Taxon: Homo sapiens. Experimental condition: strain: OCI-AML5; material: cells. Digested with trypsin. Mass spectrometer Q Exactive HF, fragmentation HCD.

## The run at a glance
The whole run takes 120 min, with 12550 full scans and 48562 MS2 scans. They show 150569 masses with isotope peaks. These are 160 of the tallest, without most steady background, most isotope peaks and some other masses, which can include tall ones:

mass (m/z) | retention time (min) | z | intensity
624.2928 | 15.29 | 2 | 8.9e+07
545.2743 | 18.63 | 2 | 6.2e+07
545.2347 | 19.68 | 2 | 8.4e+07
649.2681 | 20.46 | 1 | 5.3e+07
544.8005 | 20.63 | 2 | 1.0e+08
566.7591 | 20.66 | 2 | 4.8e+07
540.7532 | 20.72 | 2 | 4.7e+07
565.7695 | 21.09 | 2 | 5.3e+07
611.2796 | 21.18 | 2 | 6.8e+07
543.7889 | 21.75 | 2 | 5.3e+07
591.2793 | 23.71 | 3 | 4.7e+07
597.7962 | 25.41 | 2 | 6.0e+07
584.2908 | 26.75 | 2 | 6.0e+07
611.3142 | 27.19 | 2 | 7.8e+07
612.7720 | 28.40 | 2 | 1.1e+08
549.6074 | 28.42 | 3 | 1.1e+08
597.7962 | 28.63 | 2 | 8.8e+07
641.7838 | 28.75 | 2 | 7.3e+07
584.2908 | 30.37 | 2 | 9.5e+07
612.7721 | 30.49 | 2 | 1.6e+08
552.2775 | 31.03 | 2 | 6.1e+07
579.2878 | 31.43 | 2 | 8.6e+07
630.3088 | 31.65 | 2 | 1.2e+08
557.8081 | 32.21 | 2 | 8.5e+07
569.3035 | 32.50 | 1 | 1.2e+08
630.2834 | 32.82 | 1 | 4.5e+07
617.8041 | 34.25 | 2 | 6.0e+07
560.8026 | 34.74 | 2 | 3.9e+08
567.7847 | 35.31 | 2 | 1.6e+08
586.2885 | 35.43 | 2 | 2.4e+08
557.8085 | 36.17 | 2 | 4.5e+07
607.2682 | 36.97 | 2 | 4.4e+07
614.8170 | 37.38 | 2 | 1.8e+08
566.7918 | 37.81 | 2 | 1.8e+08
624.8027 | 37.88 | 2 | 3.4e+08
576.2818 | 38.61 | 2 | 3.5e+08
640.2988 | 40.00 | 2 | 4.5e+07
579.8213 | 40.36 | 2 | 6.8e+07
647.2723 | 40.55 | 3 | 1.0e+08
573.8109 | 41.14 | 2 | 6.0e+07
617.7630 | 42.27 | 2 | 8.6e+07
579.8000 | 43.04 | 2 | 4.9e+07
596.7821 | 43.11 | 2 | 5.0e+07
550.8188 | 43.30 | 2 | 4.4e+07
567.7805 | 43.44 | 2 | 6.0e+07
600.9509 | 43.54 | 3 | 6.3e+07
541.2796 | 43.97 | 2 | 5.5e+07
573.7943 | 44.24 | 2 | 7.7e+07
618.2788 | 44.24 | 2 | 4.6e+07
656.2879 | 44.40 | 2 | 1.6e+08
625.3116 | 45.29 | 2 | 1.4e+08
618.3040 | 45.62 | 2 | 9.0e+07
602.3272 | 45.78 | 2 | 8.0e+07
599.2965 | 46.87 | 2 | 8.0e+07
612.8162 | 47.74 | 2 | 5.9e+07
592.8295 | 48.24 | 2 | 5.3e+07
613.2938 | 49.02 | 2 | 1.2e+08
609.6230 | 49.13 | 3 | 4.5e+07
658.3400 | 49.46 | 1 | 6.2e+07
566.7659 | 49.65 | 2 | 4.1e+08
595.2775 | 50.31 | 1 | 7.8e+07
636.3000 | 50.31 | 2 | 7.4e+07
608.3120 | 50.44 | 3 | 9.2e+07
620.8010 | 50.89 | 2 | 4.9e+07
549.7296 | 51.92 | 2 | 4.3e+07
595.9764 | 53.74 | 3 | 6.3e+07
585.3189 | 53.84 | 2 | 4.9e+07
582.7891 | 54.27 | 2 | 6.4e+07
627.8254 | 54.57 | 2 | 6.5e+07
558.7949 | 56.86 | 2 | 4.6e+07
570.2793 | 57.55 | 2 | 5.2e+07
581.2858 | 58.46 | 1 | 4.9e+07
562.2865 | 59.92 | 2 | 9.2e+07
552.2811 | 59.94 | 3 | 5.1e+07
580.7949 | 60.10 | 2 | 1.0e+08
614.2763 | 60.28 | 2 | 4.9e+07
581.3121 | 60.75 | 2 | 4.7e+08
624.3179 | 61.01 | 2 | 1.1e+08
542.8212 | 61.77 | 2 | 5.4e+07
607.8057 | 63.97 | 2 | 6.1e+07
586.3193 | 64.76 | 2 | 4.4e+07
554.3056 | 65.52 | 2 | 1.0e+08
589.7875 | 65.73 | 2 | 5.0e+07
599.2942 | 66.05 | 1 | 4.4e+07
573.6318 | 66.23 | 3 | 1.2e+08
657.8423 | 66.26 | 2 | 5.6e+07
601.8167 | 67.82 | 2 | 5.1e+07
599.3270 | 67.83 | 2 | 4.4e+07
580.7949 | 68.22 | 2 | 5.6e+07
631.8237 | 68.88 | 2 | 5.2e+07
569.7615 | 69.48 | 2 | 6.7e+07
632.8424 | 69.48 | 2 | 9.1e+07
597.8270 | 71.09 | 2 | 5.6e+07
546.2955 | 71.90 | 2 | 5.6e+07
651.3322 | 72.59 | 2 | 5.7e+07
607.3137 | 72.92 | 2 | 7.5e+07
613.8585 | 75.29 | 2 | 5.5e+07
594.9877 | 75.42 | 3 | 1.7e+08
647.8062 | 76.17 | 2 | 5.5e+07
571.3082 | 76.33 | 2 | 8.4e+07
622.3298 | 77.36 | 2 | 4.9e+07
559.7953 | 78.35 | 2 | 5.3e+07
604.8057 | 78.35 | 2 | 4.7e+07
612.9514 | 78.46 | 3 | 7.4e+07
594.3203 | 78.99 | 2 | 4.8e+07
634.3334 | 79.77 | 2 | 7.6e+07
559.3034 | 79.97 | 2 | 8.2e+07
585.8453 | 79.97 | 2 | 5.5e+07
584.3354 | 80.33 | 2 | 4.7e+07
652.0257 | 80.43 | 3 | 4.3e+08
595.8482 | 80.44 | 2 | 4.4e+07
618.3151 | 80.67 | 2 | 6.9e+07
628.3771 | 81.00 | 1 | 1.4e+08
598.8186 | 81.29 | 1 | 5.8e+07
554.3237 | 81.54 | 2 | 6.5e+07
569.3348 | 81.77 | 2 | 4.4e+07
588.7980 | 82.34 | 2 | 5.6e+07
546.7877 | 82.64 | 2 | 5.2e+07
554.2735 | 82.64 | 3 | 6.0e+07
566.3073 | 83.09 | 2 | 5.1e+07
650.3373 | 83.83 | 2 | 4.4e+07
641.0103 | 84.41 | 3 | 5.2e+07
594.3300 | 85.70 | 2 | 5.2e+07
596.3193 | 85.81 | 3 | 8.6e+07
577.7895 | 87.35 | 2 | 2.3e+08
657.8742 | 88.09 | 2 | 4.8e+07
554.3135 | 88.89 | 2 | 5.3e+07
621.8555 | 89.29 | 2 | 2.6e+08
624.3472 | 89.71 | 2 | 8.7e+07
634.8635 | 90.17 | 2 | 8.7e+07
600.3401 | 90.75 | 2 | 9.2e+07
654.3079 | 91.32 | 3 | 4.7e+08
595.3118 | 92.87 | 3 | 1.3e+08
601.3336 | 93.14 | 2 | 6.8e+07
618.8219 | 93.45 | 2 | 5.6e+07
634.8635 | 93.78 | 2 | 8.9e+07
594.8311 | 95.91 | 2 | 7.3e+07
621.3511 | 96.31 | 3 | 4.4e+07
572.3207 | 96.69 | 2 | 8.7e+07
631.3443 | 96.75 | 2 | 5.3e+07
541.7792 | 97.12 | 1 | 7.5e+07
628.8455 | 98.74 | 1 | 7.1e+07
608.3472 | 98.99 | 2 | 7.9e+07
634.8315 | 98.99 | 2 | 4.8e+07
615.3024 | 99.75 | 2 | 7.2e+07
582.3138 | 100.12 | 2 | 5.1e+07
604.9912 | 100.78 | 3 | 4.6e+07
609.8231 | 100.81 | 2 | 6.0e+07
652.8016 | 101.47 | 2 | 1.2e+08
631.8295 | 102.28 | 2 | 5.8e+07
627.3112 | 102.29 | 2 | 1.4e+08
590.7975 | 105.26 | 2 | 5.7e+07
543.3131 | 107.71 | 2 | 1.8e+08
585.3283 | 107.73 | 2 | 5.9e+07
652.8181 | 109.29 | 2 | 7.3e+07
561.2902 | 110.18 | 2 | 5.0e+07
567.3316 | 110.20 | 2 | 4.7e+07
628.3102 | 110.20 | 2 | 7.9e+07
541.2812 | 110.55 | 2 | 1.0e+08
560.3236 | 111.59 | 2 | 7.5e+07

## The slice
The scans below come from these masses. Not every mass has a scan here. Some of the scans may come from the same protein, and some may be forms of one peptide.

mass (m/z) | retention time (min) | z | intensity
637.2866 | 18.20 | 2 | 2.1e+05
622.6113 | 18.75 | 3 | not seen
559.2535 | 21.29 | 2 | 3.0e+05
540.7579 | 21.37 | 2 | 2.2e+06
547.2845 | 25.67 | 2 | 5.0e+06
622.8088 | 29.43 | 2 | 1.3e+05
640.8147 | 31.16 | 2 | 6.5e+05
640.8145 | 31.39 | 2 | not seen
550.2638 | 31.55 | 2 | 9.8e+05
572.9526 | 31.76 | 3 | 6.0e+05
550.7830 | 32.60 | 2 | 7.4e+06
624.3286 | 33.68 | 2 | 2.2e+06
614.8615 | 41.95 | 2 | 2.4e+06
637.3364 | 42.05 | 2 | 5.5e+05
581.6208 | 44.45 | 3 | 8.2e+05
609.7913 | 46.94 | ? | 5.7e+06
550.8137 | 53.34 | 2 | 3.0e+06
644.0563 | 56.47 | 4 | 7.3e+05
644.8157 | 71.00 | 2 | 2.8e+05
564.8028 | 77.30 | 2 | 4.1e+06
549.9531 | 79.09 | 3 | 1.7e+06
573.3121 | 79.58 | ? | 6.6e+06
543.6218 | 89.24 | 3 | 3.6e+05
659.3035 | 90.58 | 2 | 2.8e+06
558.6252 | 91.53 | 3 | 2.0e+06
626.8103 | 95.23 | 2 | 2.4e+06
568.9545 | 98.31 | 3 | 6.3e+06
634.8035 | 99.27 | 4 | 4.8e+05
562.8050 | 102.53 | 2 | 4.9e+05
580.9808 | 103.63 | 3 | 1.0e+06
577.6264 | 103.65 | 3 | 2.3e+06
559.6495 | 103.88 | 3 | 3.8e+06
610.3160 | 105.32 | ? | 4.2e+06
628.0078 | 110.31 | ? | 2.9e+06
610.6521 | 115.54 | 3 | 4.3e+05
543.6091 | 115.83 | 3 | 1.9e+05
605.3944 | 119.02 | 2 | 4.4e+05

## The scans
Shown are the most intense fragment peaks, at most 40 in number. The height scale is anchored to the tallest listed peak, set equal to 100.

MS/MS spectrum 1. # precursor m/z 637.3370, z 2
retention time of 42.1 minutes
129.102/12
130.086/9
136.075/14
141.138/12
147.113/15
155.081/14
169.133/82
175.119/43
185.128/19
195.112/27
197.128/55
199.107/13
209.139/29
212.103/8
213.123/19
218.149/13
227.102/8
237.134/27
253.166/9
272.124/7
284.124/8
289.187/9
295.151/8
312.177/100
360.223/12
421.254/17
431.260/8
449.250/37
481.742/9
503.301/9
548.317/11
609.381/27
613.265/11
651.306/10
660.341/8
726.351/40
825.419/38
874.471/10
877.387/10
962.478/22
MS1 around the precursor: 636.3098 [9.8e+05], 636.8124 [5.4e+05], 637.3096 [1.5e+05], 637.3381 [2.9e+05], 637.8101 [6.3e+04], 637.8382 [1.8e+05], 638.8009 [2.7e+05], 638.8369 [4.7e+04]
Peak annotations:
175.119: y(1) +R
312.177: y(2) +H
613.265: y(5) +EGD
726.351: y(6) +I
825.419: y(7) +V
213.123: b(2) +[Delta:H(2)C(2)]-VS
449.250: b(4) +VH
548.317: b(5) +V
295.151: y(2)-17
195.112: b(2)-18
185.128: a(2)
421.254: a(4)
209.139: int(VH-28)
237.134: int(VH)
Proposed peptide: [Delta:H(2)C(2)]-VSVHVIEGDHR
Confidence in the match: 0.90

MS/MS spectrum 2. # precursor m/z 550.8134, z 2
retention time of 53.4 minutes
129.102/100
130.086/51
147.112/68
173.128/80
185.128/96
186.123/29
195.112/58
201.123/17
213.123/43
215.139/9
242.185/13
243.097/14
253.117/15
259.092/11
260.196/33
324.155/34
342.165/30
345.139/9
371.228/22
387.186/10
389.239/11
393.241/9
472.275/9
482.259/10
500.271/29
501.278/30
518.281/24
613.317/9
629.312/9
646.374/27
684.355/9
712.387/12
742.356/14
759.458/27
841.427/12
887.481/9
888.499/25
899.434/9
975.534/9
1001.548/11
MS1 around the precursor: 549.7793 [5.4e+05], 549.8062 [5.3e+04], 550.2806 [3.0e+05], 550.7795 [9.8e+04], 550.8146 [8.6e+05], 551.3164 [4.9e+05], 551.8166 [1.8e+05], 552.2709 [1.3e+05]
Peak annotations:
147.112: y(1) +K
260.196: y(2) +L
389.239: y(3) +E
518.281: y(4) +E
646.374: y(5) +K
759.458: y(6) +L
888.499: y(7) +E
975.534: y(8) +S
213.123: b(2) +[Delta:H(2)C(2)]-VS
342.165: b(3) +E
712.387: b(6) +LKE
841.427: b(7) +E
129.102: y(1)-18
130.086: y(1)-17
242.185: y(2)-18
371.228: y(3)-18
500.271: y(4)-18
195.112: b(2)-18
324.155: b(3)-18
185.128: a(2)
259.092: int(EE)
387.186: int(KEE)
Proposed peptide: [Delta:H(2)C(2)]-VSELKEELK
Confidence in the match: 0.80
Could also be: anything else, 0.20

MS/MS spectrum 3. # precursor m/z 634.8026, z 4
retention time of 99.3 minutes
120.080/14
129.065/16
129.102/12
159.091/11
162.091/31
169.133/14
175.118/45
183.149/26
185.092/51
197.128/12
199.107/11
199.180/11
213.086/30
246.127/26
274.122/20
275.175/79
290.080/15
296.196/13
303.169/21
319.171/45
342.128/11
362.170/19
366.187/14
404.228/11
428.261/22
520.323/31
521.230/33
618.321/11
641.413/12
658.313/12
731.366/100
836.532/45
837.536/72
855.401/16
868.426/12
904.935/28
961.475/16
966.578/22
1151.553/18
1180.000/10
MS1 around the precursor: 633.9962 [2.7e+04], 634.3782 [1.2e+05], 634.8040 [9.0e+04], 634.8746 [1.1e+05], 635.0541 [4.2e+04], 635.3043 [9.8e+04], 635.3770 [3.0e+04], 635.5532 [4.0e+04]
Peak annotations:
175.118: y(1) +R
319.171: y(3) +GS
521.230: y(5) +SD
731.366: y(7) +PL
366.187: y(7)^2
868.426: y(8) +H
1151.553: y(10) +PW
855.401: y(15)^2
904.935: y(16)^2 +V
961.475: y(17)^2 +L
213.086: b(2) +DP
342.128: b(3) +E
185.092: a(2)
246.127: int(C[Carbamidomethyl]L-28)
274.122: int(C[Carbamidomethyl]L)
290.080: int(EC[Carbamidomethyl])
159.091: immonium W
Proposed peptide: DPEC[Carbamidomethyl]LLVATDRDPWHPLSDGSR
Confidence in the match: 0.99

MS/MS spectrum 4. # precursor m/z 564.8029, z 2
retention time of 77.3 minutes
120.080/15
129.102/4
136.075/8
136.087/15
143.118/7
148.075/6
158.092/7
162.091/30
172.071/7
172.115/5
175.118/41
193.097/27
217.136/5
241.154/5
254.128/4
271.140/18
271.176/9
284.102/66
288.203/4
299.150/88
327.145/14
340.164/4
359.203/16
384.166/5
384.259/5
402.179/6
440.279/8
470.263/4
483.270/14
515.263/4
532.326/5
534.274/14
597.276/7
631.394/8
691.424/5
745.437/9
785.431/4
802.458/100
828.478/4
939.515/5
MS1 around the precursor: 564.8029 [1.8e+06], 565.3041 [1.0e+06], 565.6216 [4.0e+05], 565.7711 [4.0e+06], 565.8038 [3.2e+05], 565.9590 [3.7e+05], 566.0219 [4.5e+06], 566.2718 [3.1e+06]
Peak annotations:
175.118: y(1) +R
288.203: y(2) +L
532.326: y(4) +ML
631.394: y(5) +V
745.437: y(6) +N
802.458: y(7) +G
939.515: y(8) +H
470.263: y(8)^2
327.145: b(2) +[Delta:H(2)C(2)]-YH
384.166: b(3) +G
597.276: b(5) +NV
158.092: y(1)-17
271.176: y(2)-17
384.259: y(3)-17
785.431: y(7)-17
162.091: a(1)
299.150: a(2)
172.071: int(GN)
271.140: int(GNV)
402.179: int(GNVM)
136.075: immonium Y
Proposed peptide: [Delta:H(2)C(2)]-YHGNVMLLR
Confidence in the match: 0.90

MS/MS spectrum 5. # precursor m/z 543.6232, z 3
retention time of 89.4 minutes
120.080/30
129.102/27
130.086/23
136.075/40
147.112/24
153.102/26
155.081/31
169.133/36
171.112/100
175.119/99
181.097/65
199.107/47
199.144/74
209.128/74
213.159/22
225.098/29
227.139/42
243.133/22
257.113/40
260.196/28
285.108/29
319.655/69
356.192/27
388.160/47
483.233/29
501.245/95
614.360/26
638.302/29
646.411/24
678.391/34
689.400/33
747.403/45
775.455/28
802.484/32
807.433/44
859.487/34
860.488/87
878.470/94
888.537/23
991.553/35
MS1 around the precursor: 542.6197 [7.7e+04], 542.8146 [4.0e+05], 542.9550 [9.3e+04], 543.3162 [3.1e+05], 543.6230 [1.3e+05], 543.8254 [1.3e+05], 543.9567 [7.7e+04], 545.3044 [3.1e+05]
Peak annotations:
175.119: y(1) +R
678.391: y(5)
807.433: y(6) +E
878.470: y(7) +A
991.553: y(8) +L
225.098: b(2) +HS
388.160: b(3) +Y
501.245: b(4) +L
638.302: b(5) +H
319.655: b(5)^2
483.233: b(4)-18
136.075: immonium Y
Proposed peptide: HSYLHLAENYLIR
Confidence in the match: 0.99

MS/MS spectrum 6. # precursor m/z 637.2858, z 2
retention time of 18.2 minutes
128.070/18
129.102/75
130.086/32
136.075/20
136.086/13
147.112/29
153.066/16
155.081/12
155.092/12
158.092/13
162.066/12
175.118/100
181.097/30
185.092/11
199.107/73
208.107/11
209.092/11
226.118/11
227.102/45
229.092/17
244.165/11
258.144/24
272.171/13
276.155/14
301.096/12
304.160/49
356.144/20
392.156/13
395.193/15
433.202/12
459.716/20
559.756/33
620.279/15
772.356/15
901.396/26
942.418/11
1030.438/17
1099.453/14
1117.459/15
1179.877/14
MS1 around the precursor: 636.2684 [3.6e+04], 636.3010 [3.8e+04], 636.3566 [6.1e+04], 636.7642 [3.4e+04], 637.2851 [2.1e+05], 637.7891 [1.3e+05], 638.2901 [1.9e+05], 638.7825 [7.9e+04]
Peak annotations:
175.118: y(1) +R
304.160: y(2) +E
433.202: y(3) +E
395.193: y(6)^2 +AER
459.716: y(7)^2 +E
559.756: y(9)^2 +AE
227.102: b(2) +[Delta:H(2)C(2)]-EA
356.144: b(3) +E
1099.453: b(9)
158.092: y(1)-17
772.356: y(6)-17
901.396: y(7)-17
1030.438: y(8)-17
209.092: b(2)-18
128.070: a(1)
199.107: a(2)
Proposed peptide: [Delta:H(2)C(2)]-EAEEAEREER
Confidence in the match: 0.90

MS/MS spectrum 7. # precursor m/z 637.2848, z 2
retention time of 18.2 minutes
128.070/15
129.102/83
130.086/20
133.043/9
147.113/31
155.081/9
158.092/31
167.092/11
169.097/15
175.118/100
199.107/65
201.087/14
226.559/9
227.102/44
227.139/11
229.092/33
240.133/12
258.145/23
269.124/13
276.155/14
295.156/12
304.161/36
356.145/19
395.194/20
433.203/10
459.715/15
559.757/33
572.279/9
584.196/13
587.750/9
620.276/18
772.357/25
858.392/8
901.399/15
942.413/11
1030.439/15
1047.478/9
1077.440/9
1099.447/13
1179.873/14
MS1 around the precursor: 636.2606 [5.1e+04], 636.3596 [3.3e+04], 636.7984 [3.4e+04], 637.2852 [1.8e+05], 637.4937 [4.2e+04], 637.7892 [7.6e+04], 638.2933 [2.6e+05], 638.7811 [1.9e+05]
Same precursor as scan 6 and at about the same time. Recurring here: that scan's b(3), b(9), y(1), y(2), y(3), y(6)^2, y(7)^2 and y(9)^2.
Peak annotations:
175.118: y(1) +R
304.161: y(2) +E
433.203: y(3) +E
395.194: y(6)^2 +AER
459.715: y(7)^2 +E
559.757: y(9)^2 +AE
227.102: b(2) +[Delta:H(2)C(2)]-EA
356.145: b(3) +E
1099.447: b(9)
158.092: y(1)-17
572.279: y(4)-17
772.357: y(6)-17
901.399: y(7)-17
1030.439: y(8)-17
128.070: a(1)
199.107: a(2)
201.087: int(AE)
Proposed peptide: [Delta:H(2)C(2)]-EAEEAEREER
Confidence in the match: 0.90

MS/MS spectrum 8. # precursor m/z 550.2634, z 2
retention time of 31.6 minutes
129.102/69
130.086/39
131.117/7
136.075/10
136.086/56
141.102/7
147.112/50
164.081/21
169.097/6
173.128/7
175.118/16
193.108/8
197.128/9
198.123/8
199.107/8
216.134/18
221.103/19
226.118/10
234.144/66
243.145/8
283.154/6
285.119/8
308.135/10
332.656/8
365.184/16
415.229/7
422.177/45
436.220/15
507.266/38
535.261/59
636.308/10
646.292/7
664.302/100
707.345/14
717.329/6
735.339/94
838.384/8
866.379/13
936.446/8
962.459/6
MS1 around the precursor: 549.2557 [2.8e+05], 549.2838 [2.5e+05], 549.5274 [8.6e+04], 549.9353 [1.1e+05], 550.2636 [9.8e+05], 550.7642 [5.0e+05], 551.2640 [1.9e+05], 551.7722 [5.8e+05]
Peak annotations:
147.112: y(1) +K
234.144: y(2) +S
365.184: y(3) +M
436.220: y(4) +A
936.446: y(9)
164.081: b(1) +[Delta:H(2)C(2)]-H
221.103: b(2) +G
308.135: b(3) +S
422.177: b(4) +N
535.261: b(5) +I
664.302: b(6) +E
332.656: b(6)^2
735.339: b(7) +A
866.379: b(8) +M
129.102: y(1)-18
130.086: y(1)-17
216.134: y(2)-18
646.292: b(6)-18
717.329: b(7)-18
136.086: a(1)
193.108: a(2)
507.266: a(5)
636.308: a(6)
707.345: a(7)
838.384: a(8)
Proposed peptide: [Delta:H(2)C(2)]-HGSNIEAMSK
Confidence in the match: 0.90

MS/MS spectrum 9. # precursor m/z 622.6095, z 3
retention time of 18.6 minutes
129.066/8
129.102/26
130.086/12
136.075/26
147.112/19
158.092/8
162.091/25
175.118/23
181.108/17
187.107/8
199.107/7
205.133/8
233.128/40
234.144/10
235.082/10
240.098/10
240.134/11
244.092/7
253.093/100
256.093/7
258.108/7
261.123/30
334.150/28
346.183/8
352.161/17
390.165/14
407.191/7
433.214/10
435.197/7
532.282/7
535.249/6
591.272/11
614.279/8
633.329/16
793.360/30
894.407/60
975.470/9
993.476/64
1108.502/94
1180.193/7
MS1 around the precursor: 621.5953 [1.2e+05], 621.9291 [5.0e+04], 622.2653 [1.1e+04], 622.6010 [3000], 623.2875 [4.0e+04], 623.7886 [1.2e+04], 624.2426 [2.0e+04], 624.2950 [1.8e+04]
Peak annotations:
147.112: y(1) +K
234.144: y(2) +S
591.272: y(5) +NEN
261.123: b(2) +[Delta:H(2)C(2)]-YA
390.165: b(3) +E
129.102: y(1)-18
130.086: y(1)-17
162.091: a(1)
233.128: a(2)
136.075: immonium Y
Proposed peptide: [Delta:H(2)C(2)]-YAEQQNEEEKNENSK
Confidence in the match: 0.40
Could also be: anything else, 0.60

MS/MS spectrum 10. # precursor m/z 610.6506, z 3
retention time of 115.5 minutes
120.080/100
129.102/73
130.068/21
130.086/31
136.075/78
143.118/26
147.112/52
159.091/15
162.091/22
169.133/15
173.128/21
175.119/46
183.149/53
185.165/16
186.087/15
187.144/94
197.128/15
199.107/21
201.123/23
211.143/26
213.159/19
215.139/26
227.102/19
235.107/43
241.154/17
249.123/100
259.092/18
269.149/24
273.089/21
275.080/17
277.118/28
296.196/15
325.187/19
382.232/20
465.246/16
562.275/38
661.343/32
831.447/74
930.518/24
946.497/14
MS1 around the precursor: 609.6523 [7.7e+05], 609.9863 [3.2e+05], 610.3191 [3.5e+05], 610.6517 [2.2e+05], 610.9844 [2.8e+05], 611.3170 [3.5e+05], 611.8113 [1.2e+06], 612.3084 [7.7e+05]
Peak annotations:
175.119: y(1) +R
562.275: y(4) +NC[Carbamidomethyl]L
661.343: y(5) +V
831.447: y(7) +GL
930.518: y(8) +V
211.143: b(2) +[Delta:H(2)C(2)]-AI
325.187: b(3) +N
183.149: a(2)
Proposed peptide: [Delta:H(2)C(2)]-AINC[Carbamidomethyl]ATSGVVGLVNC[Carbamidomethyl]LR
Confidence in the match: 0.40
Could also be: anything else, 0.60

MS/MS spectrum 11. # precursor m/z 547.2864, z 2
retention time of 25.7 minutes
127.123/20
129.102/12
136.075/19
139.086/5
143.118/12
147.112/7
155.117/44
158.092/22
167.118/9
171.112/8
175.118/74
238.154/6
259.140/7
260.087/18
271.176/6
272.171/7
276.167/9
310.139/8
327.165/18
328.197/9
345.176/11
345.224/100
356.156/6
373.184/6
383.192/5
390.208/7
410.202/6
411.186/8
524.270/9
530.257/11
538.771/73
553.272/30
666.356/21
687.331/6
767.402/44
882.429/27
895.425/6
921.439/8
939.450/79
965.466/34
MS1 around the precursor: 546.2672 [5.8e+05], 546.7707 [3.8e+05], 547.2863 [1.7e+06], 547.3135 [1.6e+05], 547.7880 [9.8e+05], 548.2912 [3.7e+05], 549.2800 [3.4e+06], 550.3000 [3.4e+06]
Peak annotations:
175.118: y(1) +R
276.167: y(2) +T
390.208: y(3) +N
553.272: y(4) +Y
666.356: y(5) +I
767.402: y(6) +T
882.429: y(7) +D
939.450: y(8) +G
155.117: b(1) +[Delta:H(2)C(2)]-K
327.165: b(3) +GD
158.092: y(1)-17
259.140: y(2)-17
373.184: y(3)-17
921.439: y(8)-18
310.139: b(3)-17
410.202: b(4)-18
411.186: b(4)-17
524.270: b(5)-17
687.331: b(6)-17
127.123: a(1)
538.771: p-17^2
136.075: immonium Y
Proposed peptide: [Delta:H(2)C(2)]-KGDTIYNTR
Confidence in the match: 0.90

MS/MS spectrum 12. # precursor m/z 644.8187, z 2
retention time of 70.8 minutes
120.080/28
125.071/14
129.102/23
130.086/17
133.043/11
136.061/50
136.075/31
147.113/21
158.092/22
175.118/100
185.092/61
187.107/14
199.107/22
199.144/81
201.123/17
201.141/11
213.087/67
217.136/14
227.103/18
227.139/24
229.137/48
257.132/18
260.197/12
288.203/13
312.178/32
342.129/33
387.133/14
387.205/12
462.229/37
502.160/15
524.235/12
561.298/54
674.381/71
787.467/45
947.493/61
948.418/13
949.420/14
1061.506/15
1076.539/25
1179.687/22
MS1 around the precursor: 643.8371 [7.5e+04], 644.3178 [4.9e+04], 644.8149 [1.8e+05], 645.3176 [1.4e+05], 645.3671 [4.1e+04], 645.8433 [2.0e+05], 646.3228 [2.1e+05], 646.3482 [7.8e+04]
Relative to scan 3, this peptide measures about 1247.56 Da lighter. Shared peaks include scan 3's b(2), b(3) and y(1).
Peak annotations:
175.118: y(1) +R
462.229: y(4) +ATD
561.298: y(5) +V
674.381: y(6) +L
787.467: y(7) +L
947.493: y(8) +C[Carbamidomethyl]
1076.539: y(9) +E
213.087: b(2) +DP
342.129: b(3) +E
502.160: b(4) +C[Carbamidomethyl]
158.092: y(1)-17
185.092: a(2)
199.107: int(PE-28)
227.103: int(PE)
387.133: int(PEC[Carbamidomethyl])
387.205: int(C[Carbamidomethyl]LL)
133.043: immonium C(cam)
Proposed peptide: DPEC[Carbamidomethyl]LLVATDR
Confidence in the match: 0.90

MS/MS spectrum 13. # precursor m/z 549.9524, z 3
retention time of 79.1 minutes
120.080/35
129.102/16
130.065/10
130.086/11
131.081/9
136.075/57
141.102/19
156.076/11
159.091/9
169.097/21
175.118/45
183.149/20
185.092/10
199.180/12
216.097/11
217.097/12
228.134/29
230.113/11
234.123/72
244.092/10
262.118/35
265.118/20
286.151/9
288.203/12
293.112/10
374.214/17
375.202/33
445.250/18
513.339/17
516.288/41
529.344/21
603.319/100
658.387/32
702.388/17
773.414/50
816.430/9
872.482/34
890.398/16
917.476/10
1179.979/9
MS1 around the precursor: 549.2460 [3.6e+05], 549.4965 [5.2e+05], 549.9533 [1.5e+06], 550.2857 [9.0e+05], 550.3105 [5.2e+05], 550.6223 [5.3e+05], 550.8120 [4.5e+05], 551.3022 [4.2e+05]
Peak annotations:
175.118: y(1) +R
374.214: y(3) +AQ
445.250: y(4) +A
516.288: y(5) +A
702.388: y(7) +VS
816.430: y(8) +N
917.476: y(9) +T
262.118: b(2) +NF
375.202: b(3) +I
286.151: y(2)-17
234.123: a(2)
216.097: int(TN)
230.113: int(QT)
244.092: int(DQ)
120.080: immonium F
Proposed peptide: NFILDQTNVSAAAQR
Confidence in the match: 0.99
Another precursor seems to contribute: GGIVDEGALLR [z=2] - b(3) 228.134, y(2) 288.203, y(5) 529.344, y(6) 658.387, y(7) 773.414, y(8) 872.482

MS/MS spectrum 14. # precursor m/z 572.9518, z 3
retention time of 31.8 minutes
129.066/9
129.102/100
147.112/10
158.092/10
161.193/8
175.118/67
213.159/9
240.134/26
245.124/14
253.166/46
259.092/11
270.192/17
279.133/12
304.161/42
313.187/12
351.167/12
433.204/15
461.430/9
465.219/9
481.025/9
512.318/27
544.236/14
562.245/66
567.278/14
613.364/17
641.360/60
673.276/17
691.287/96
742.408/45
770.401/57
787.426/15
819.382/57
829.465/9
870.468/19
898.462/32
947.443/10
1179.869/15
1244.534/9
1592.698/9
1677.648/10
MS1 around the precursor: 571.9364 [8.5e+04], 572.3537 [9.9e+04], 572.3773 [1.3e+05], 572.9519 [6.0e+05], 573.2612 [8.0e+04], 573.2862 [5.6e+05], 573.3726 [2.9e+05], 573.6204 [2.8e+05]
Peak annotations:
175.118: y(1) +R
304.161: y(2) +E
433.204: y(3) +E
562.245: y(4) +E
691.287: y(5) +E
819.382: y(6) +K
947.443: y(7) +Q
270.192: b(2) +LR
512.318: b(4) +LE
641.360: b(5) +E
770.401: b(6) +E
898.462: b(7) +Q
158.092: y(1)-17
544.236: y(4)-18
673.276: y(5)-18
465.219: y(7)-18^2
253.166: b(2)-17
613.364: a(5)
742.408: a(6)
870.468: a(7)
567.278: p-17^3
259.092: int(EE)
Proposed peptide: LRLEEEQKEEEER
Confidence in the match: 0.99

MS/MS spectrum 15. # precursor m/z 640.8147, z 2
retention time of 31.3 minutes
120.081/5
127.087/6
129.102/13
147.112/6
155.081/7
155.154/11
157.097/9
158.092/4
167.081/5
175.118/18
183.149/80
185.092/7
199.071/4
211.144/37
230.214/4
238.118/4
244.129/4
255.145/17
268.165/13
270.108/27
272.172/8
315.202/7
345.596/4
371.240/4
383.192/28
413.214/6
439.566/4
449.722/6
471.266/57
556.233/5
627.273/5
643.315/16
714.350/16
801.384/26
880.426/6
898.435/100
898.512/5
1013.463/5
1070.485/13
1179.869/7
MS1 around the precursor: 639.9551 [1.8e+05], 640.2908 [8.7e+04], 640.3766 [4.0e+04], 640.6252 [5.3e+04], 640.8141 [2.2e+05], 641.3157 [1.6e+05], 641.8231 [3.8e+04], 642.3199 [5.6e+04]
Peak annotations:
175.118: y(1) +R
272.172: y(2) +P
471.266: y(5) +GAA
643.315: y(7) +GD
714.350: y(8) +A
801.384: y(9) +S
898.435: y(10) +P
449.722: y(10)^2
1013.463: y(11) +D
1070.485: y(12) +G
211.144: b(2) +[Delta:H(2)C(2)]-LA
268.165: b(3) +G
383.192: b(4) +D
158.092: y(1)-17
255.145: y(2)-17
880.426: y(10)-18
183.149: a(2)
157.097: int(PS-28)
167.081: int(PS-18)
185.092: int(PS)
270.108: int(GDP)
Proposed peptide: [Delta:H(2)C(2)]-LAGDPSAGDGAAPR
Confidence in the match: 0.85
Could also be: anything else, 0.15

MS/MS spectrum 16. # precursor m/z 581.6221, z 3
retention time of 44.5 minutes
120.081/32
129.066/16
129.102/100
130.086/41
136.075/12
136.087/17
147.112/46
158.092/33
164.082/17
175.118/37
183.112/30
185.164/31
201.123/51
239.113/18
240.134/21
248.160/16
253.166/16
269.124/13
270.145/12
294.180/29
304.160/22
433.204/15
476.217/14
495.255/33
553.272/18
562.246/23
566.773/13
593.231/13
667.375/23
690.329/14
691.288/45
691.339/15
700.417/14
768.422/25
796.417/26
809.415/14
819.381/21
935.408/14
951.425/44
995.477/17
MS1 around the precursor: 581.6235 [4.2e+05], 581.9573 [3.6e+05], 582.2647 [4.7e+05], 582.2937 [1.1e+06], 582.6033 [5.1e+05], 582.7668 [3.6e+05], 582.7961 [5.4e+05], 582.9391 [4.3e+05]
Peak annotations:
175.118: y(1) +R
304.160: y(2) +E
433.204: y(3) +E
562.246: y(4) +E
691.288: y(5) +E
819.381: y(6) +K
667.375: b(5)
796.417: b(6) +E
158.092: y(1)-17
768.422: a(6)
Proposed peptide: [Delta:H(2)C(2)]-LRLEEEQKEEEER
Confidence in the match: 0.40
Could also be: anything else, 0.60

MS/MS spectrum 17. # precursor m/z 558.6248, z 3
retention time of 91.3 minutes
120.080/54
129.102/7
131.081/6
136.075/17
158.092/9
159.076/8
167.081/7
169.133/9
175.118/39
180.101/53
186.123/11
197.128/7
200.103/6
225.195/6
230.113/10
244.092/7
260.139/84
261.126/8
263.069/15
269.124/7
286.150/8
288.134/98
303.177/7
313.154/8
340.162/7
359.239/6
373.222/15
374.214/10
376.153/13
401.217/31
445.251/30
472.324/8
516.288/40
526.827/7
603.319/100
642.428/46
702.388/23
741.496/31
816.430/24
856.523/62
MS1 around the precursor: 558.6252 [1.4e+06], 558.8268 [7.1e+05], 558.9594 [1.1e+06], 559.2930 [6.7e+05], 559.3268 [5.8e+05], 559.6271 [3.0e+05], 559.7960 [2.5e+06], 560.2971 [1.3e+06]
Against scan 13, the neutral mass is about 26.02 Da heavier. The peaks in common include that scan's y(1), y(3), y(4), y(5), y(7) and y(8). Moved by the same mass: scan 13's b(2) to 288.134, b(3) to 401.217.
Peak annotations:
175.118: y(1) +R
303.177: y(2) +Q
374.214: y(3) +A
445.251: y(4) +A
516.288: y(5) +A
603.319: y(6) +S
702.388: y(7) +V
816.430: y(8) +N
288.134: b(2) +[Delta:H(2)C(2)]-NF
401.217: b(3) +I
158.092: y(1)-17
286.150: y(2)-17
260.139: a(2)
373.222: a(3)
131.081: int(SA-28)
159.076: int(SA)
200.103: int(AQ)
230.113: int(QT)
244.092: int(DQ)
120.080: immonium F
Proposed peptide: [Delta:H(2)C(2)]-NFILDQTNVSAAAQR
Confidence in the match: 0.85
Could also be: anything else, 0.15

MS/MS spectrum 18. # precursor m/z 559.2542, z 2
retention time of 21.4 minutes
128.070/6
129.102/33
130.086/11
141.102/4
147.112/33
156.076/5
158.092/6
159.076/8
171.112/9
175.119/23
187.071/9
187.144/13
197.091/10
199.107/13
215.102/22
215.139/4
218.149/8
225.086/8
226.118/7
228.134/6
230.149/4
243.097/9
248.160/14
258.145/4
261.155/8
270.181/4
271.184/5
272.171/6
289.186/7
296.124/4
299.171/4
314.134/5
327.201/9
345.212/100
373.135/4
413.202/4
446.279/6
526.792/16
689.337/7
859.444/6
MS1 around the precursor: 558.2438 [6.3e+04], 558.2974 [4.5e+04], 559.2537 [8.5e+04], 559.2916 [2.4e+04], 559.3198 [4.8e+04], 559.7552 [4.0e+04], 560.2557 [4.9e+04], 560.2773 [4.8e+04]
Peak annotations:
147.112: y(1) +K
261.155: y(2) +N
243.097: b(2) +[Delta:H(2)C(2)]-ES
129.102: y(1)-18
130.086: y(1)-17
225.086: b(2)-18
128.070: a(1)
215.102: a(2)
373.135: int(EEN)
Proposed peptide: [Delta:H(2)C(2)]-ESEEENLNK
Confidence in the match: 0.35
Could also be: anything else, 0.65

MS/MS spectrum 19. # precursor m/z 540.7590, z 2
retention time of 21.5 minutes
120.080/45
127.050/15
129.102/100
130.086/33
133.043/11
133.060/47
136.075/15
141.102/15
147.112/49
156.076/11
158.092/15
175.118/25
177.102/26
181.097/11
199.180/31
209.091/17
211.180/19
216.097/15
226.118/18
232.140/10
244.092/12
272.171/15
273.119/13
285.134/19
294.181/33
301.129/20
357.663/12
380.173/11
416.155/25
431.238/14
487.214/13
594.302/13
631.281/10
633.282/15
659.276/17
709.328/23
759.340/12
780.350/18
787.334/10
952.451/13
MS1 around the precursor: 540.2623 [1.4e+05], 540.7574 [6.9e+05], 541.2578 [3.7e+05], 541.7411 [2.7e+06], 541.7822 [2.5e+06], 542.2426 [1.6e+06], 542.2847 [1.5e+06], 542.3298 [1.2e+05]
Peak annotations:
147.112: y(1) +K
294.181: y(2) +F
431.238: y(3) +H
594.302: y(4) +Y
709.328: y(5) +D
952.451: y(7) +DK
244.092: b(2) +[Carbamidomethyl]-AD
487.214: b(4) +KD
787.334: b(6) +YH
129.102: y(1)-18
130.086: y(1)-17
216.097: a(2)
759.340: a(6)
416.155: int(DYH)
120.080: immonium F
136.075: immonium Y
Proposed peptide: [Carbamidomethyl]-ADKDYHFK
Confidence in the match: 0.90

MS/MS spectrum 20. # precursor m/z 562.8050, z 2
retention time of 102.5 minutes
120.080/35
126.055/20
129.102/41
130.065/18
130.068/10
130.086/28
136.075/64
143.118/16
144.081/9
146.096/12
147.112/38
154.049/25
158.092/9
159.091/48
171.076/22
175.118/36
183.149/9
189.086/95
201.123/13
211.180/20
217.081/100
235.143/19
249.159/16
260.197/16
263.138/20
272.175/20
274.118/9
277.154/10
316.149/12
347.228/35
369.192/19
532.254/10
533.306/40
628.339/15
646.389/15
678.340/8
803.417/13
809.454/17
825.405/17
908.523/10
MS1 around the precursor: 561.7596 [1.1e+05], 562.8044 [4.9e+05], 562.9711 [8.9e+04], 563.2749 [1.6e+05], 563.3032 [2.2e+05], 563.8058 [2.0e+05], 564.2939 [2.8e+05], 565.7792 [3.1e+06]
Peak annotations:
147.112: y(1) +K
260.197: y(2) +L
347.228: y(3) +S
533.306: y(4) +W
646.389: y(5) +I
809.454: y(6) +Y
908.523: y(7) +V
217.081: b(2) +SE
316.149: b(3) +V
129.102: y(1)-18
130.086: y(1)-17
189.086: a(2)
201.123: int(SL)
235.143: int(VY-28)
249.159: int(YI-28)
263.138: int(VY)
274.118: int(WS)
277.154: int(YI)
136.075: immonium Y
159.091: immonium W
Proposed peptide: SEVYIWSLK
Confidence in the match: 0.99

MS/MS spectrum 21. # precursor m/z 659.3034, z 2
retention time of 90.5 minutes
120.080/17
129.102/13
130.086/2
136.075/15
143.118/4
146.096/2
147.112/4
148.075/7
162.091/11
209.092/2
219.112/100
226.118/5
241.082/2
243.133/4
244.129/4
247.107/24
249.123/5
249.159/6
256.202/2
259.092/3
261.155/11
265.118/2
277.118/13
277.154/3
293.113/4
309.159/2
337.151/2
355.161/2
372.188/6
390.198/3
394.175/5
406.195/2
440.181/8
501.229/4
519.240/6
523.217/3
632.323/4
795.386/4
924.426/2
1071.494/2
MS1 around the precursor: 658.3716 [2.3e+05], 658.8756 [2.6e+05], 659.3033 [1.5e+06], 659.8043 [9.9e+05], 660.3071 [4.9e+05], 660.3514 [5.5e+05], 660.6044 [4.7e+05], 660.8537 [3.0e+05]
Peak annotations:
147.112: y(1) +K
261.155: y(2) +N
390.198: y(3) +E
519.240: y(4) +E
632.323: y(5) +I
795.386: y(6) +Y
924.426: y(7) +E
1071.494: y(8) +F
247.107: b(2) +[Delta:H(2)C(2)]-GY
394.175: b(3) +F
523.217: b(4) +E
129.102: y(1)-18
130.086: y(1)-17
244.129: y(2)-17
372.188: y(3)-18
501.229: y(4)-18
219.112: a(2)
241.082: int(EE-18)
243.133: int(IE)
249.123: int(FE-28)
249.159: int(YI-28)
259.092: int(EE)
265.118: int(EY-28)
277.118: int(FE)
277.154: int(YI)
293.113: int(EY)
406.195: int(EYI)
440.181: int(YFE)
120.080: immonium F
136.075: immonium Y
Proposed peptide: [Delta:H(2)C(2)]-GYFEYIEENK
Confidence in the match: 0.85
Could also be: anything else, 0.15

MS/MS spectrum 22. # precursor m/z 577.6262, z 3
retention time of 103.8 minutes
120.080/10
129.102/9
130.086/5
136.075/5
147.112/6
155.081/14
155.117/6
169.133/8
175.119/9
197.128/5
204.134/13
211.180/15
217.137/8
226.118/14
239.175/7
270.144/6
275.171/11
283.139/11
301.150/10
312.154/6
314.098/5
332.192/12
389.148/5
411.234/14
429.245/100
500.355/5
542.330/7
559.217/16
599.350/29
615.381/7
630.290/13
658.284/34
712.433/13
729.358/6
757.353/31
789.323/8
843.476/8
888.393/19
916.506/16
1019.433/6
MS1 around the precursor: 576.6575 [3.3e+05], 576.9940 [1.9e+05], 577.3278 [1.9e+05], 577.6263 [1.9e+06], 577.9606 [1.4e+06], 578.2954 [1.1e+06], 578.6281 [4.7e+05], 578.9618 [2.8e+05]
Peak annotations:
147.112: y(1) +K
204.134: y(2) +G
275.171: y(3) +A
332.192: y(4) +G
429.245: y(5) +P
542.330: y(6) +L
599.350: y(7) +G
712.433: y(8) +I
843.476: y(9) +M
155.117: b(1) +[Delta:H(2)C(2)]-K
270.144: b(2) +D
559.217: b(4) +C[Carbamidomethyl]E
658.284: b(5) +V
757.353: b(6) +V
888.393: b(7) +M
1019.433: b(8) +M
129.102: y(1)-18
130.086: y(1)-17
630.290: a(5)
729.358: a(6)
155.081: int(PG)
226.118: int(PGA)
283.139: int(PGAG)
389.148: int(C[Carbamidomethyl]EV)
Proposed peptide: [Delta:H(2)C(2)]-KDC[Carbamidomethyl]EVVMMIGLPGAGK
Confidence in the match: 0.90

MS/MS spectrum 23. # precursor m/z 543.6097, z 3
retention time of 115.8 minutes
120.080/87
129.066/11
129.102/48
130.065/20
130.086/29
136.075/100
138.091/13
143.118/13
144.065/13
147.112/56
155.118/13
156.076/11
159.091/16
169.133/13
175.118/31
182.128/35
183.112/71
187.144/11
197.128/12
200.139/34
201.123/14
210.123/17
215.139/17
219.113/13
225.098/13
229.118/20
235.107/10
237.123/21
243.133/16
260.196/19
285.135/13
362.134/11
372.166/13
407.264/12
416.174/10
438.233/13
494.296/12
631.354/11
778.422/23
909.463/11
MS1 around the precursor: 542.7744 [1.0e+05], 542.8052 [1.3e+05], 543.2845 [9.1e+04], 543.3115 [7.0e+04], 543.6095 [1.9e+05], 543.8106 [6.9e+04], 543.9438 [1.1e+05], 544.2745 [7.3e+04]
Peak annotations:
147.112: y(1) +K
260.196: y(2) +L
407.264: y(3) +F
494.296: y(4) +S
631.354: y(5) +H
778.422: y(6) +F
909.463: y(7) +M
129.102: y(1)-18
130.086: y(1)-17
210.123: b(2)-18
438.233: b(4)-18
200.139: a(2)
201.123: int(LD-28)
225.098: int(HS)
229.118: int(LD)
235.107: int(SF)
285.135: int(FH)
372.166: int(FHS)
416.174: int(MFH)
120.080: immonium F
136.075: immonium Y
Proposed peptide: QVLDTYMFHSFLK
Confidence in the match: 0.99

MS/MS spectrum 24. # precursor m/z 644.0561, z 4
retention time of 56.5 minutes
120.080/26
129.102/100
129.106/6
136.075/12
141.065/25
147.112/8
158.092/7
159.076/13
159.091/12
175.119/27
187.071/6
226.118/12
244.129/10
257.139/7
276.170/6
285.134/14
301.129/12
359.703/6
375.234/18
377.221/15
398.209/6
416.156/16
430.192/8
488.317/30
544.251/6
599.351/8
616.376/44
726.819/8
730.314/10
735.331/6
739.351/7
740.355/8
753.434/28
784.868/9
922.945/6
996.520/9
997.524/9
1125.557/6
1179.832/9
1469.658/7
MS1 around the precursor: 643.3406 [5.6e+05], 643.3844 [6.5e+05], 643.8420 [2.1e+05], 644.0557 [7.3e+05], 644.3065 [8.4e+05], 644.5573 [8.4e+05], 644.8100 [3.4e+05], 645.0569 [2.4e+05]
Peak annotations:
175.119: y(1) +R
375.234: y(3) +SL
488.317: y(4) +L
616.376: y(5) +Q
753.434: y(6) +H
377.221: y(6)^2
996.520: y(8) +NE
1125.557: y(9) +E
1469.658: y(12) +DND
735.331: y(12)^2
784.868: y(13)^2 +V
187.071: b(2) +AD
430.192: b(4) +KD
730.314: b(6) +YH
158.092: y(1)-17
599.351: y(5)-17
726.819: y(12)-17^2
159.076: a(2)
244.129: int(DK)
257.139: int(HF-28)
276.170: int(FK)
285.134: int(HF)
301.129: int(YH)
416.156: int(DYH)
544.251: int(KDYH)
120.080: immonium F
136.075: immonium Y
997.524: y(8) M+1
Proposed peptide: ADKDYHFKVDNDENEHQLSLR
Confidence in the match: 0.99

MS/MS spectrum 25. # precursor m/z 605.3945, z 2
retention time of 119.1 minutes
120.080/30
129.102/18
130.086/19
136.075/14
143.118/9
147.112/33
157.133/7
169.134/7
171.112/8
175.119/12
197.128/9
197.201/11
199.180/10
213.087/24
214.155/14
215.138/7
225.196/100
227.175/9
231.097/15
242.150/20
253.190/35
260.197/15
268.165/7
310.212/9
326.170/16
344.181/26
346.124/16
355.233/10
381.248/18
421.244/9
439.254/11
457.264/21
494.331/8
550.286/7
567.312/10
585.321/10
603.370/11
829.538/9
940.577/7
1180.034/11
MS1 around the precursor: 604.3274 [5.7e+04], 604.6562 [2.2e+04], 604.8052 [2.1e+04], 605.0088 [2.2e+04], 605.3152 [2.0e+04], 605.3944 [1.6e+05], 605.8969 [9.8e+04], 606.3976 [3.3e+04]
Peak annotations:
147.112: y(1) +K
260.197: y(2) +I
603.370: y(5) +TEL
829.538: y(7) +II
253.190: b(2) +[Delta:H(2)C(2)]-IL
381.248: b(3) +Q
494.331: b(4) +I
129.102: y(1)-18
130.086: y(1)-17
940.577: y(8)-17
225.196: a(2)
197.128: int(IT-18)
199.180: int(II-28)
213.087: int(TE-18)
214.155: int(LQ-28)
215.138: int(IT)
227.175: int(II)
231.097: int(TE)
242.150: int(LQ)
326.170: int(ITE-18)
344.181: int(ITE)
355.233: int(LQI)
457.264: int(IITE)
Proposed peptide: [Delta:H(2)C(2)]-ILQIITELIK
Confidence in the match: 0.85
Could also be: anything else, 0.15

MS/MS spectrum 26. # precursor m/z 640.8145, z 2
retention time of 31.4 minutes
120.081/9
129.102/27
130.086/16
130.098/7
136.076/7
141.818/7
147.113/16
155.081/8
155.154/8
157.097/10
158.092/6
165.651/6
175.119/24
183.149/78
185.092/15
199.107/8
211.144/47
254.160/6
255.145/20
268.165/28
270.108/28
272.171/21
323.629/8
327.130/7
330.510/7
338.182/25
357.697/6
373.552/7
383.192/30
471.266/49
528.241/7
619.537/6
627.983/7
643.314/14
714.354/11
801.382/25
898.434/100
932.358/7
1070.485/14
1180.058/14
The same precursor as scan 15 and at about the same time. The peaks in common include scan 15's y(1), y(2), y(5), y(7), y(8), y(9), y(10) and y(12).
Peak annotations:
175.119: y(1) +R
272.171: y(2) +P
471.266: y(5) +GAA
643.314: y(7) +GD
714.354: y(8) +A
801.382: y(9) +S
898.434: y(10) +P
1070.485: y(12) +GD
211.144: b(2) +[Delta:H(2)C(2)]-LA
268.165: b(3) +G
383.192: b(4) +D
158.092: y(1)-17
254.160: y(2)-18
255.145: y(2)-17
183.149: a(2)
157.097: int(PS-28)
185.092: int(PS)
270.108: int(GDP)
Proposed peptide: [Delta:H(2)C(2)]-LAGDPSAGDGAAPR
Confidence in the match: 0.85
Could also be: anything else, 0.15

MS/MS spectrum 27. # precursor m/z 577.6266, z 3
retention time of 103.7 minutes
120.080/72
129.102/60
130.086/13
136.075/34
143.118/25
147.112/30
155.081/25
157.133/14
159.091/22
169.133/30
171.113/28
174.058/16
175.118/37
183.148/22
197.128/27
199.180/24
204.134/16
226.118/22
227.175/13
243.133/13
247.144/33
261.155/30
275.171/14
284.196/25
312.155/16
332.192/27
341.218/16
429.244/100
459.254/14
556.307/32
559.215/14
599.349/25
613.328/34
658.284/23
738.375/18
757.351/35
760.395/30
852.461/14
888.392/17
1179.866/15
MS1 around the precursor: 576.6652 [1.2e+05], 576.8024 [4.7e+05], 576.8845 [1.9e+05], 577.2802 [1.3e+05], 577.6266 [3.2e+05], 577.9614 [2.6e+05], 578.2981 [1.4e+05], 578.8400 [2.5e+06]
The same precursor as scan 22 and at about the same time. The peaks in common include that scan's b(6), b(7), y(1), y(2), y(3), y(4), y(5) and y(7).
Peak annotations:
147.112: y(1) +K
204.134: y(2) +G
275.171: y(3) +A
332.192: y(4) +G
429.244: y(5) +P
599.349: y(7) +GL
559.215: b(4)
658.284: b(5) +V
757.351: b(6) +V
888.392: b(7) +M
129.102: y(1)-18
130.086: y(1)-17
226.118: int(PGA)
284.196: int(IGL)
Proposed peptide: [Delta:H(2)C(2)]-KDC[Carbamidomethyl]EVVMMIGLPGAGK
Confidence in the match: 0.65
Could also be: anything else, 0.35

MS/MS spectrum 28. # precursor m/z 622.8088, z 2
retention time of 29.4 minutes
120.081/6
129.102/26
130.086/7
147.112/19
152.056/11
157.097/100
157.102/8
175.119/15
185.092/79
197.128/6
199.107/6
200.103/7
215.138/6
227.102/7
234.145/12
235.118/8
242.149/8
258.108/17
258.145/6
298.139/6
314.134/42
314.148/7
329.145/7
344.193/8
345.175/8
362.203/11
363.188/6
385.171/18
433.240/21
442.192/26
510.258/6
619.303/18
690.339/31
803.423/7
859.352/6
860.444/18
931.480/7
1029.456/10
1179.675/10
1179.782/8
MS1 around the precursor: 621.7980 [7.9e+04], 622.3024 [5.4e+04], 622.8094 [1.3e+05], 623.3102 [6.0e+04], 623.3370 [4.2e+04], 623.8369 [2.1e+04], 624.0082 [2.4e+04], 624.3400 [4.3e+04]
Peak annotations:
147.112: y(1) +K
234.145: y(2) +S
362.203: y(3) +Q
433.240: y(4) +A
619.303: y(6) +GE
690.339: y(7) +A
803.423: y(8) +I
860.444: y(9) +G
931.480: y(10) +A
185.092: b(2) +[Delta:H(2)C(2)]-SA
314.134: b(3) +E
385.171: b(4) +A
442.192: b(5) +G
129.102: y(1)-18
130.086: y(1)-17
344.193: y(3)-18
345.175: y(3)-17
157.097: a(2)
200.103: int(AQ)
242.149: int(AGI)
258.108: int(EAG)
329.145: int(EAQ)
Proposed peptide: [Delta:H(2)C(2)]-SAEAGIAGEAQSK
Confidence in the match: 0.90

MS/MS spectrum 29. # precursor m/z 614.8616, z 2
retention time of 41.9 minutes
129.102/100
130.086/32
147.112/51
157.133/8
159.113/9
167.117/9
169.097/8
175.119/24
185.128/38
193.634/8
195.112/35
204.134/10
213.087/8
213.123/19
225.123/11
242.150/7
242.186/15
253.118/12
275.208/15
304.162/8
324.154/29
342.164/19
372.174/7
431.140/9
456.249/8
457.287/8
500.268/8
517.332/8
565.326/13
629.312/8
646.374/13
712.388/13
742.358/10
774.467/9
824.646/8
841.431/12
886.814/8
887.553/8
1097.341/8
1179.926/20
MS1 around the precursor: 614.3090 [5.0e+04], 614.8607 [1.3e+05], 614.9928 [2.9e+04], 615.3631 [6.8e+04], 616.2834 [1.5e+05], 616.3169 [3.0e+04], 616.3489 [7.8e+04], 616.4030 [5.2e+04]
Peak annotations:
147.112: y(1) +K
275.208: y(2) +K
517.332: y(4) +EL
646.374: y(5) +E
774.467: y(6) +K
887.553: y(7) +L
213.123: b(2) +[Delta:H(2)C(2)]-VS
342.164: b(3) +E
712.388: b(6) +LKE
841.431: b(7) +E
129.102: y(1)-18
130.086: y(1)-17
195.112: b(2)-18
324.154: b(3)-18
185.128: a(2)
242.186: int(LK)
372.174: int(EEL)
500.268: int(ELKE)
Proposed peptide: [Delta:H(2)C(2)]-VSELKEELKK
Confidence in the match: 0.65
Could also be: anything else, 0.35

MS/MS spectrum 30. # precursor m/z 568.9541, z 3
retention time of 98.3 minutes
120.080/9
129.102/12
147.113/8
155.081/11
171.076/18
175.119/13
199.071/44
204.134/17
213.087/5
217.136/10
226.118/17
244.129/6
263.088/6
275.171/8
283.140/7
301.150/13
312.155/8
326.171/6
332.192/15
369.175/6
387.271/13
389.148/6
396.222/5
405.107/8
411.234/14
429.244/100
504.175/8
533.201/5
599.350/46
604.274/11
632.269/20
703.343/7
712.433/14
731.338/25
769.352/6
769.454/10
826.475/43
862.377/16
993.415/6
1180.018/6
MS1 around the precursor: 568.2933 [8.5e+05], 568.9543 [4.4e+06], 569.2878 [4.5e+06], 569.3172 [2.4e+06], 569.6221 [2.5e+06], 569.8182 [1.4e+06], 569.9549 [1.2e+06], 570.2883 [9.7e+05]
Compared with scan 22, this peptide measures about 26.02 Da lighter. The peaks in common include scan 22's y(1), y(2), y(3), y(4), y(5), y(7) and y(8). Moved by the same mass: that scan's b(2) to 244.129, b(4) to 533.201, b(5) to 632.269, b(6) to 731.338, b(7) to 862.377.
Peak annotations:
147.113: y(1) +K
204.134: y(2) +G
275.171: y(3) +A
332.192: y(4) +G
429.244: y(5) +P
599.350: y(7) +GL
712.433: y(8) +I
244.129: b(2) +KD
533.201: b(4) +C[Carbamidomethyl]E
632.269: b(5) +V
731.338: b(6) +V
862.377: b(7) +M
993.415: b(8) +M
129.102: y(1)-18
226.118: b(2)-18
604.274: a(5)
703.343: a(6)
155.081: int(PG)
263.088: int(MM)
283.140: int(PGAG)
389.148: int(C[Carbamidomethyl]EV)
405.107: int(DC[Carbamidomethyl]E)
504.175: int(DC[Carbamidomethyl]EV)
Proposed peptide: KDC[Carbamidomethyl]EVVMMIGLPGAGK
Confidence in the match: 0.99

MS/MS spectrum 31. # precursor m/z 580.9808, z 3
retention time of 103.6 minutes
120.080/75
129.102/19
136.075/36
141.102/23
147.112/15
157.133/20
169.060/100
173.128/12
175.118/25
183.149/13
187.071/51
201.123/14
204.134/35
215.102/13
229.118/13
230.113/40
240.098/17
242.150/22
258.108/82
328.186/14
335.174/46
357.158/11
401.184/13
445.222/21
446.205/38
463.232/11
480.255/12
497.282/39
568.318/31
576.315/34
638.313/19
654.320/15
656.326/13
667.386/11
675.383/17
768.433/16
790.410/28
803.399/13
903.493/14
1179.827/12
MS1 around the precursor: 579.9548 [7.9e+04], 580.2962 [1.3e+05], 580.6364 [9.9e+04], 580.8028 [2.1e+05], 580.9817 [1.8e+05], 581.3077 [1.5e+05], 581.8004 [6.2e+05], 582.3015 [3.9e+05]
Peak annotations:
175.118: y(1) +R
497.282: y(5)
568.318: y(6) +A
667.386: y(7) +V
768.433: y(8) +T
258.108: b(3) +[Delta:H(2)C(2)]-SSG
656.326: b(7)
480.255: y(5)-17
240.098: b(3)-18
638.313: b(7)-18
230.113: a(3)
120.080: immonium F
Proposed peptide: [Delta:H(2)C(2)]-SSGPTSLFAVTVAPPGAR
Confidence in the match: 0.40
Could also be: anything else, 0.60

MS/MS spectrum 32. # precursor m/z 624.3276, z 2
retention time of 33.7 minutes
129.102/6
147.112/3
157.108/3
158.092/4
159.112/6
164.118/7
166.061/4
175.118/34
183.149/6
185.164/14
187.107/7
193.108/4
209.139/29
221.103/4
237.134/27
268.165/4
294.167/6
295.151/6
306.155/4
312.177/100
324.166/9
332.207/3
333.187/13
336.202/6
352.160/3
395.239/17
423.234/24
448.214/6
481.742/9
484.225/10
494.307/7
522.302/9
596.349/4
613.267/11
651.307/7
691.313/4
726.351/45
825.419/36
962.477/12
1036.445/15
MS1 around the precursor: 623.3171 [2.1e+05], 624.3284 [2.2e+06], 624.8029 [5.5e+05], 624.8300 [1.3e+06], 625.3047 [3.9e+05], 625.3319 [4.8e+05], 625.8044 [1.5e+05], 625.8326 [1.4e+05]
Relative to scan 1, this peptide measures about 26.02 Da lighter. Shared peaks include that scan's y(1), y(2), y(5), y(6) and y(7). Moved by the same mass: scan 1's b(2) to 187.107, b(4) to 423.234, b(5) to 522.302.
Peak annotations:
175.118: y(1) +R
312.177: y(2) +H
484.225: y(4) +GD
613.267: y(5) +E
726.351: y(6) +I
825.419: y(7) +V
962.477: y(8) +H
481.742: y(8)^2
187.107: b(2) +VS
423.234: b(4) +VH
522.302: b(5) +V
157.108: y(1)-18
158.092: y(1)-17
294.167: y(2)-18
295.151: y(2)-17
268.165: b(3)-18
159.112: a(2)
395.239: a(4)
494.307: a(5)
209.139: int(VH-28)
237.134: int(VH)
306.155: int(SVH-18)
324.166: int(SVH)
336.202: int(VHV)
Proposed peptide: VSVHVIEGDHR
Confidence in the match: 0.99

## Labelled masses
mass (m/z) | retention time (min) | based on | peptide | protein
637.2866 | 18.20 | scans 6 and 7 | [Delta:H(2)C(2)]-EAEEAEREER | DDRGK1
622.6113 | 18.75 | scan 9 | [Delta:H(2)C(2)]-YAEQQNEEEKNENSK (only a guess) | DHX29, if the peptide is right
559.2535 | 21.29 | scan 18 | [Delta:H(2)C(2)]-ESEEENLNK (only a guess) | STAU1, if the peptide is right
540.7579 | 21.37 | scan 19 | [Carbamidomethyl]-ADKDYHFK | NPM1
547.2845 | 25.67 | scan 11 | [Delta:H(2)C(2)]-KGDTIYNTR | GFM1
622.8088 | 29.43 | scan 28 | [Delta:H(2)C(2)]-SAEAGIAGEAQSK | DHX29
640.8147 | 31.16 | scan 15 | [Delta:H(2)C(2)]-LAGDPSAGDGAAPR | PDXP
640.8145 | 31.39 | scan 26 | [Delta:H(2)C(2)]-LAGDPSAGDGAAPR | PDXP
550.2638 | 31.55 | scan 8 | [Delta:H(2)C(2)]-HGSNIEAMSK | ACAT2
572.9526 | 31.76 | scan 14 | LRLEEEQKEEEER | DDRGK1
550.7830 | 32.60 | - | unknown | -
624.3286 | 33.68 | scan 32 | VSVHVIEGDHR | FASN
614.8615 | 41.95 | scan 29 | [Delta:H(2)C(2)]-VSELKEELKK (uncertain) | HNRNPU, if the peptide is right
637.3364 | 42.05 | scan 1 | [Delta:H(2)C(2)]-VSVHVIEGDHR | FASN
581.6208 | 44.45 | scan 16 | [Delta:H(2)C(2)]-LRLEEEQKEEEER (only a guess) | DDRGK1, if the peptide is right
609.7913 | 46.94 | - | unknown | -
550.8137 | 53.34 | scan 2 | [Delta:H(2)C(2)]-VSELKEELK (uncertain) | HNRNPU, if the peptide is right
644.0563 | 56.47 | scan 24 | ADKDYHFKVDNDENEHQLSLR | NPM1
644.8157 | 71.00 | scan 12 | DPEC[Carbamidomethyl]LLVATDR | PDXP
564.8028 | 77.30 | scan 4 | [Delta:H(2)C(2)]-YHGNVMLLR | FASN
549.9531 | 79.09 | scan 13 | NFILDQTNVSAAAQR | HNRNPU
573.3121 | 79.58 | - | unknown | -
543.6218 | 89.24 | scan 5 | HSYLHLAENYLIR | UBA7
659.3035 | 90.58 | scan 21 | [Delta:H(2)C(2)]-GYFEYIEENK | HNRNPU
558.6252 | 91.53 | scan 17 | [Delta:H(2)C(2)]-NFILDQTNVSAAAQR | HNRNPU
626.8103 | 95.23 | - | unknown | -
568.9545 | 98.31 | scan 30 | KDC[Carbamidomethyl]EVVMMIGLPGAGK | HNRNPU
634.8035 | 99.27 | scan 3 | DPEC[Carbamidomethyl]LLVATDRDPWHPLSDGSR | PDXP
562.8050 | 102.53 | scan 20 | SEVYIWSLK | DENND3
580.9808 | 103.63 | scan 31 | [Delta:H(2)C(2)]-SSGPTSLFAVTVAPPGAR (only a guess) | HNRNPU, if the peptide is right
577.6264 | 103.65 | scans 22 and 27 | [Delta:H(2)C(2)]-KDC[Carbamidomethyl]EVVMMIGLPGAGK | HNRNPU
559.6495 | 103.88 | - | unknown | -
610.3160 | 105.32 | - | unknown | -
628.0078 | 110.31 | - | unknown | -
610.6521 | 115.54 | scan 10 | [Delta:H(2)C(2)]-AINC[Carbamidomethyl]ATSGVVGLVNC[Carbamidomethyl]LR (only a guess) | FASN, if the peptide is right
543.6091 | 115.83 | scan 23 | QVLDTYMFHSFLK | DENND3
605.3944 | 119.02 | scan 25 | [Delta:H(2)C(2)]-ILQIITELIK | DHX29

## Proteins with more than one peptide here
- Scans 1, 4 and 32: 2 peptides of Fatty acid synthase (FASN, P49327). These scans cover residues 2439-2447 and 2472-2482 of its 2511 residues. Scan 10 may belong here too.
- Scans 3, 12, 15 and 26: 3 peptides of Chronophin (PDXP, Q96GD0). These scans cover residues 129-142 and 168-189 of its 296 residues.
- Scans 6, 7 and 14: 2 peptides of DDRGK domain-containing protein 1 (DDRGK1, Q96HY6). These scans cover residues 136-145 and 163-175 of its 314 residues. Scan 16 may belong here too.
- Scans 13, 17, 21, 22 and 30: 3 peptides of Heterogeneous nuclear ribonucleoprotein U (HNRNPU, Q00839). These scans cover residues 256-265, 495-510 and 576-590 of its 825 residues. Scans 2, 27, 29 and 31 may belong here too.
- Scans 19 and 24: 2 peptides of Nucleophosmin (NPM1, P06748). These scans cover residues 25-45 of its 294 residues.
- Scans 20 and 23: 2 peptides of DENN domain-containing protein 3 (DENND3, A2RUS2). These scans cover residues 403-415 and 1098-1106 of its 1198 residues.
- Scans 25 and 28: 2 peptides of ATP-dependent RNA helicase DHX29 (DHX29, Q7Z478). These scans cover residues 27-39 and 1356-1365 of its 1369 residues. Scan 9 may belong here too.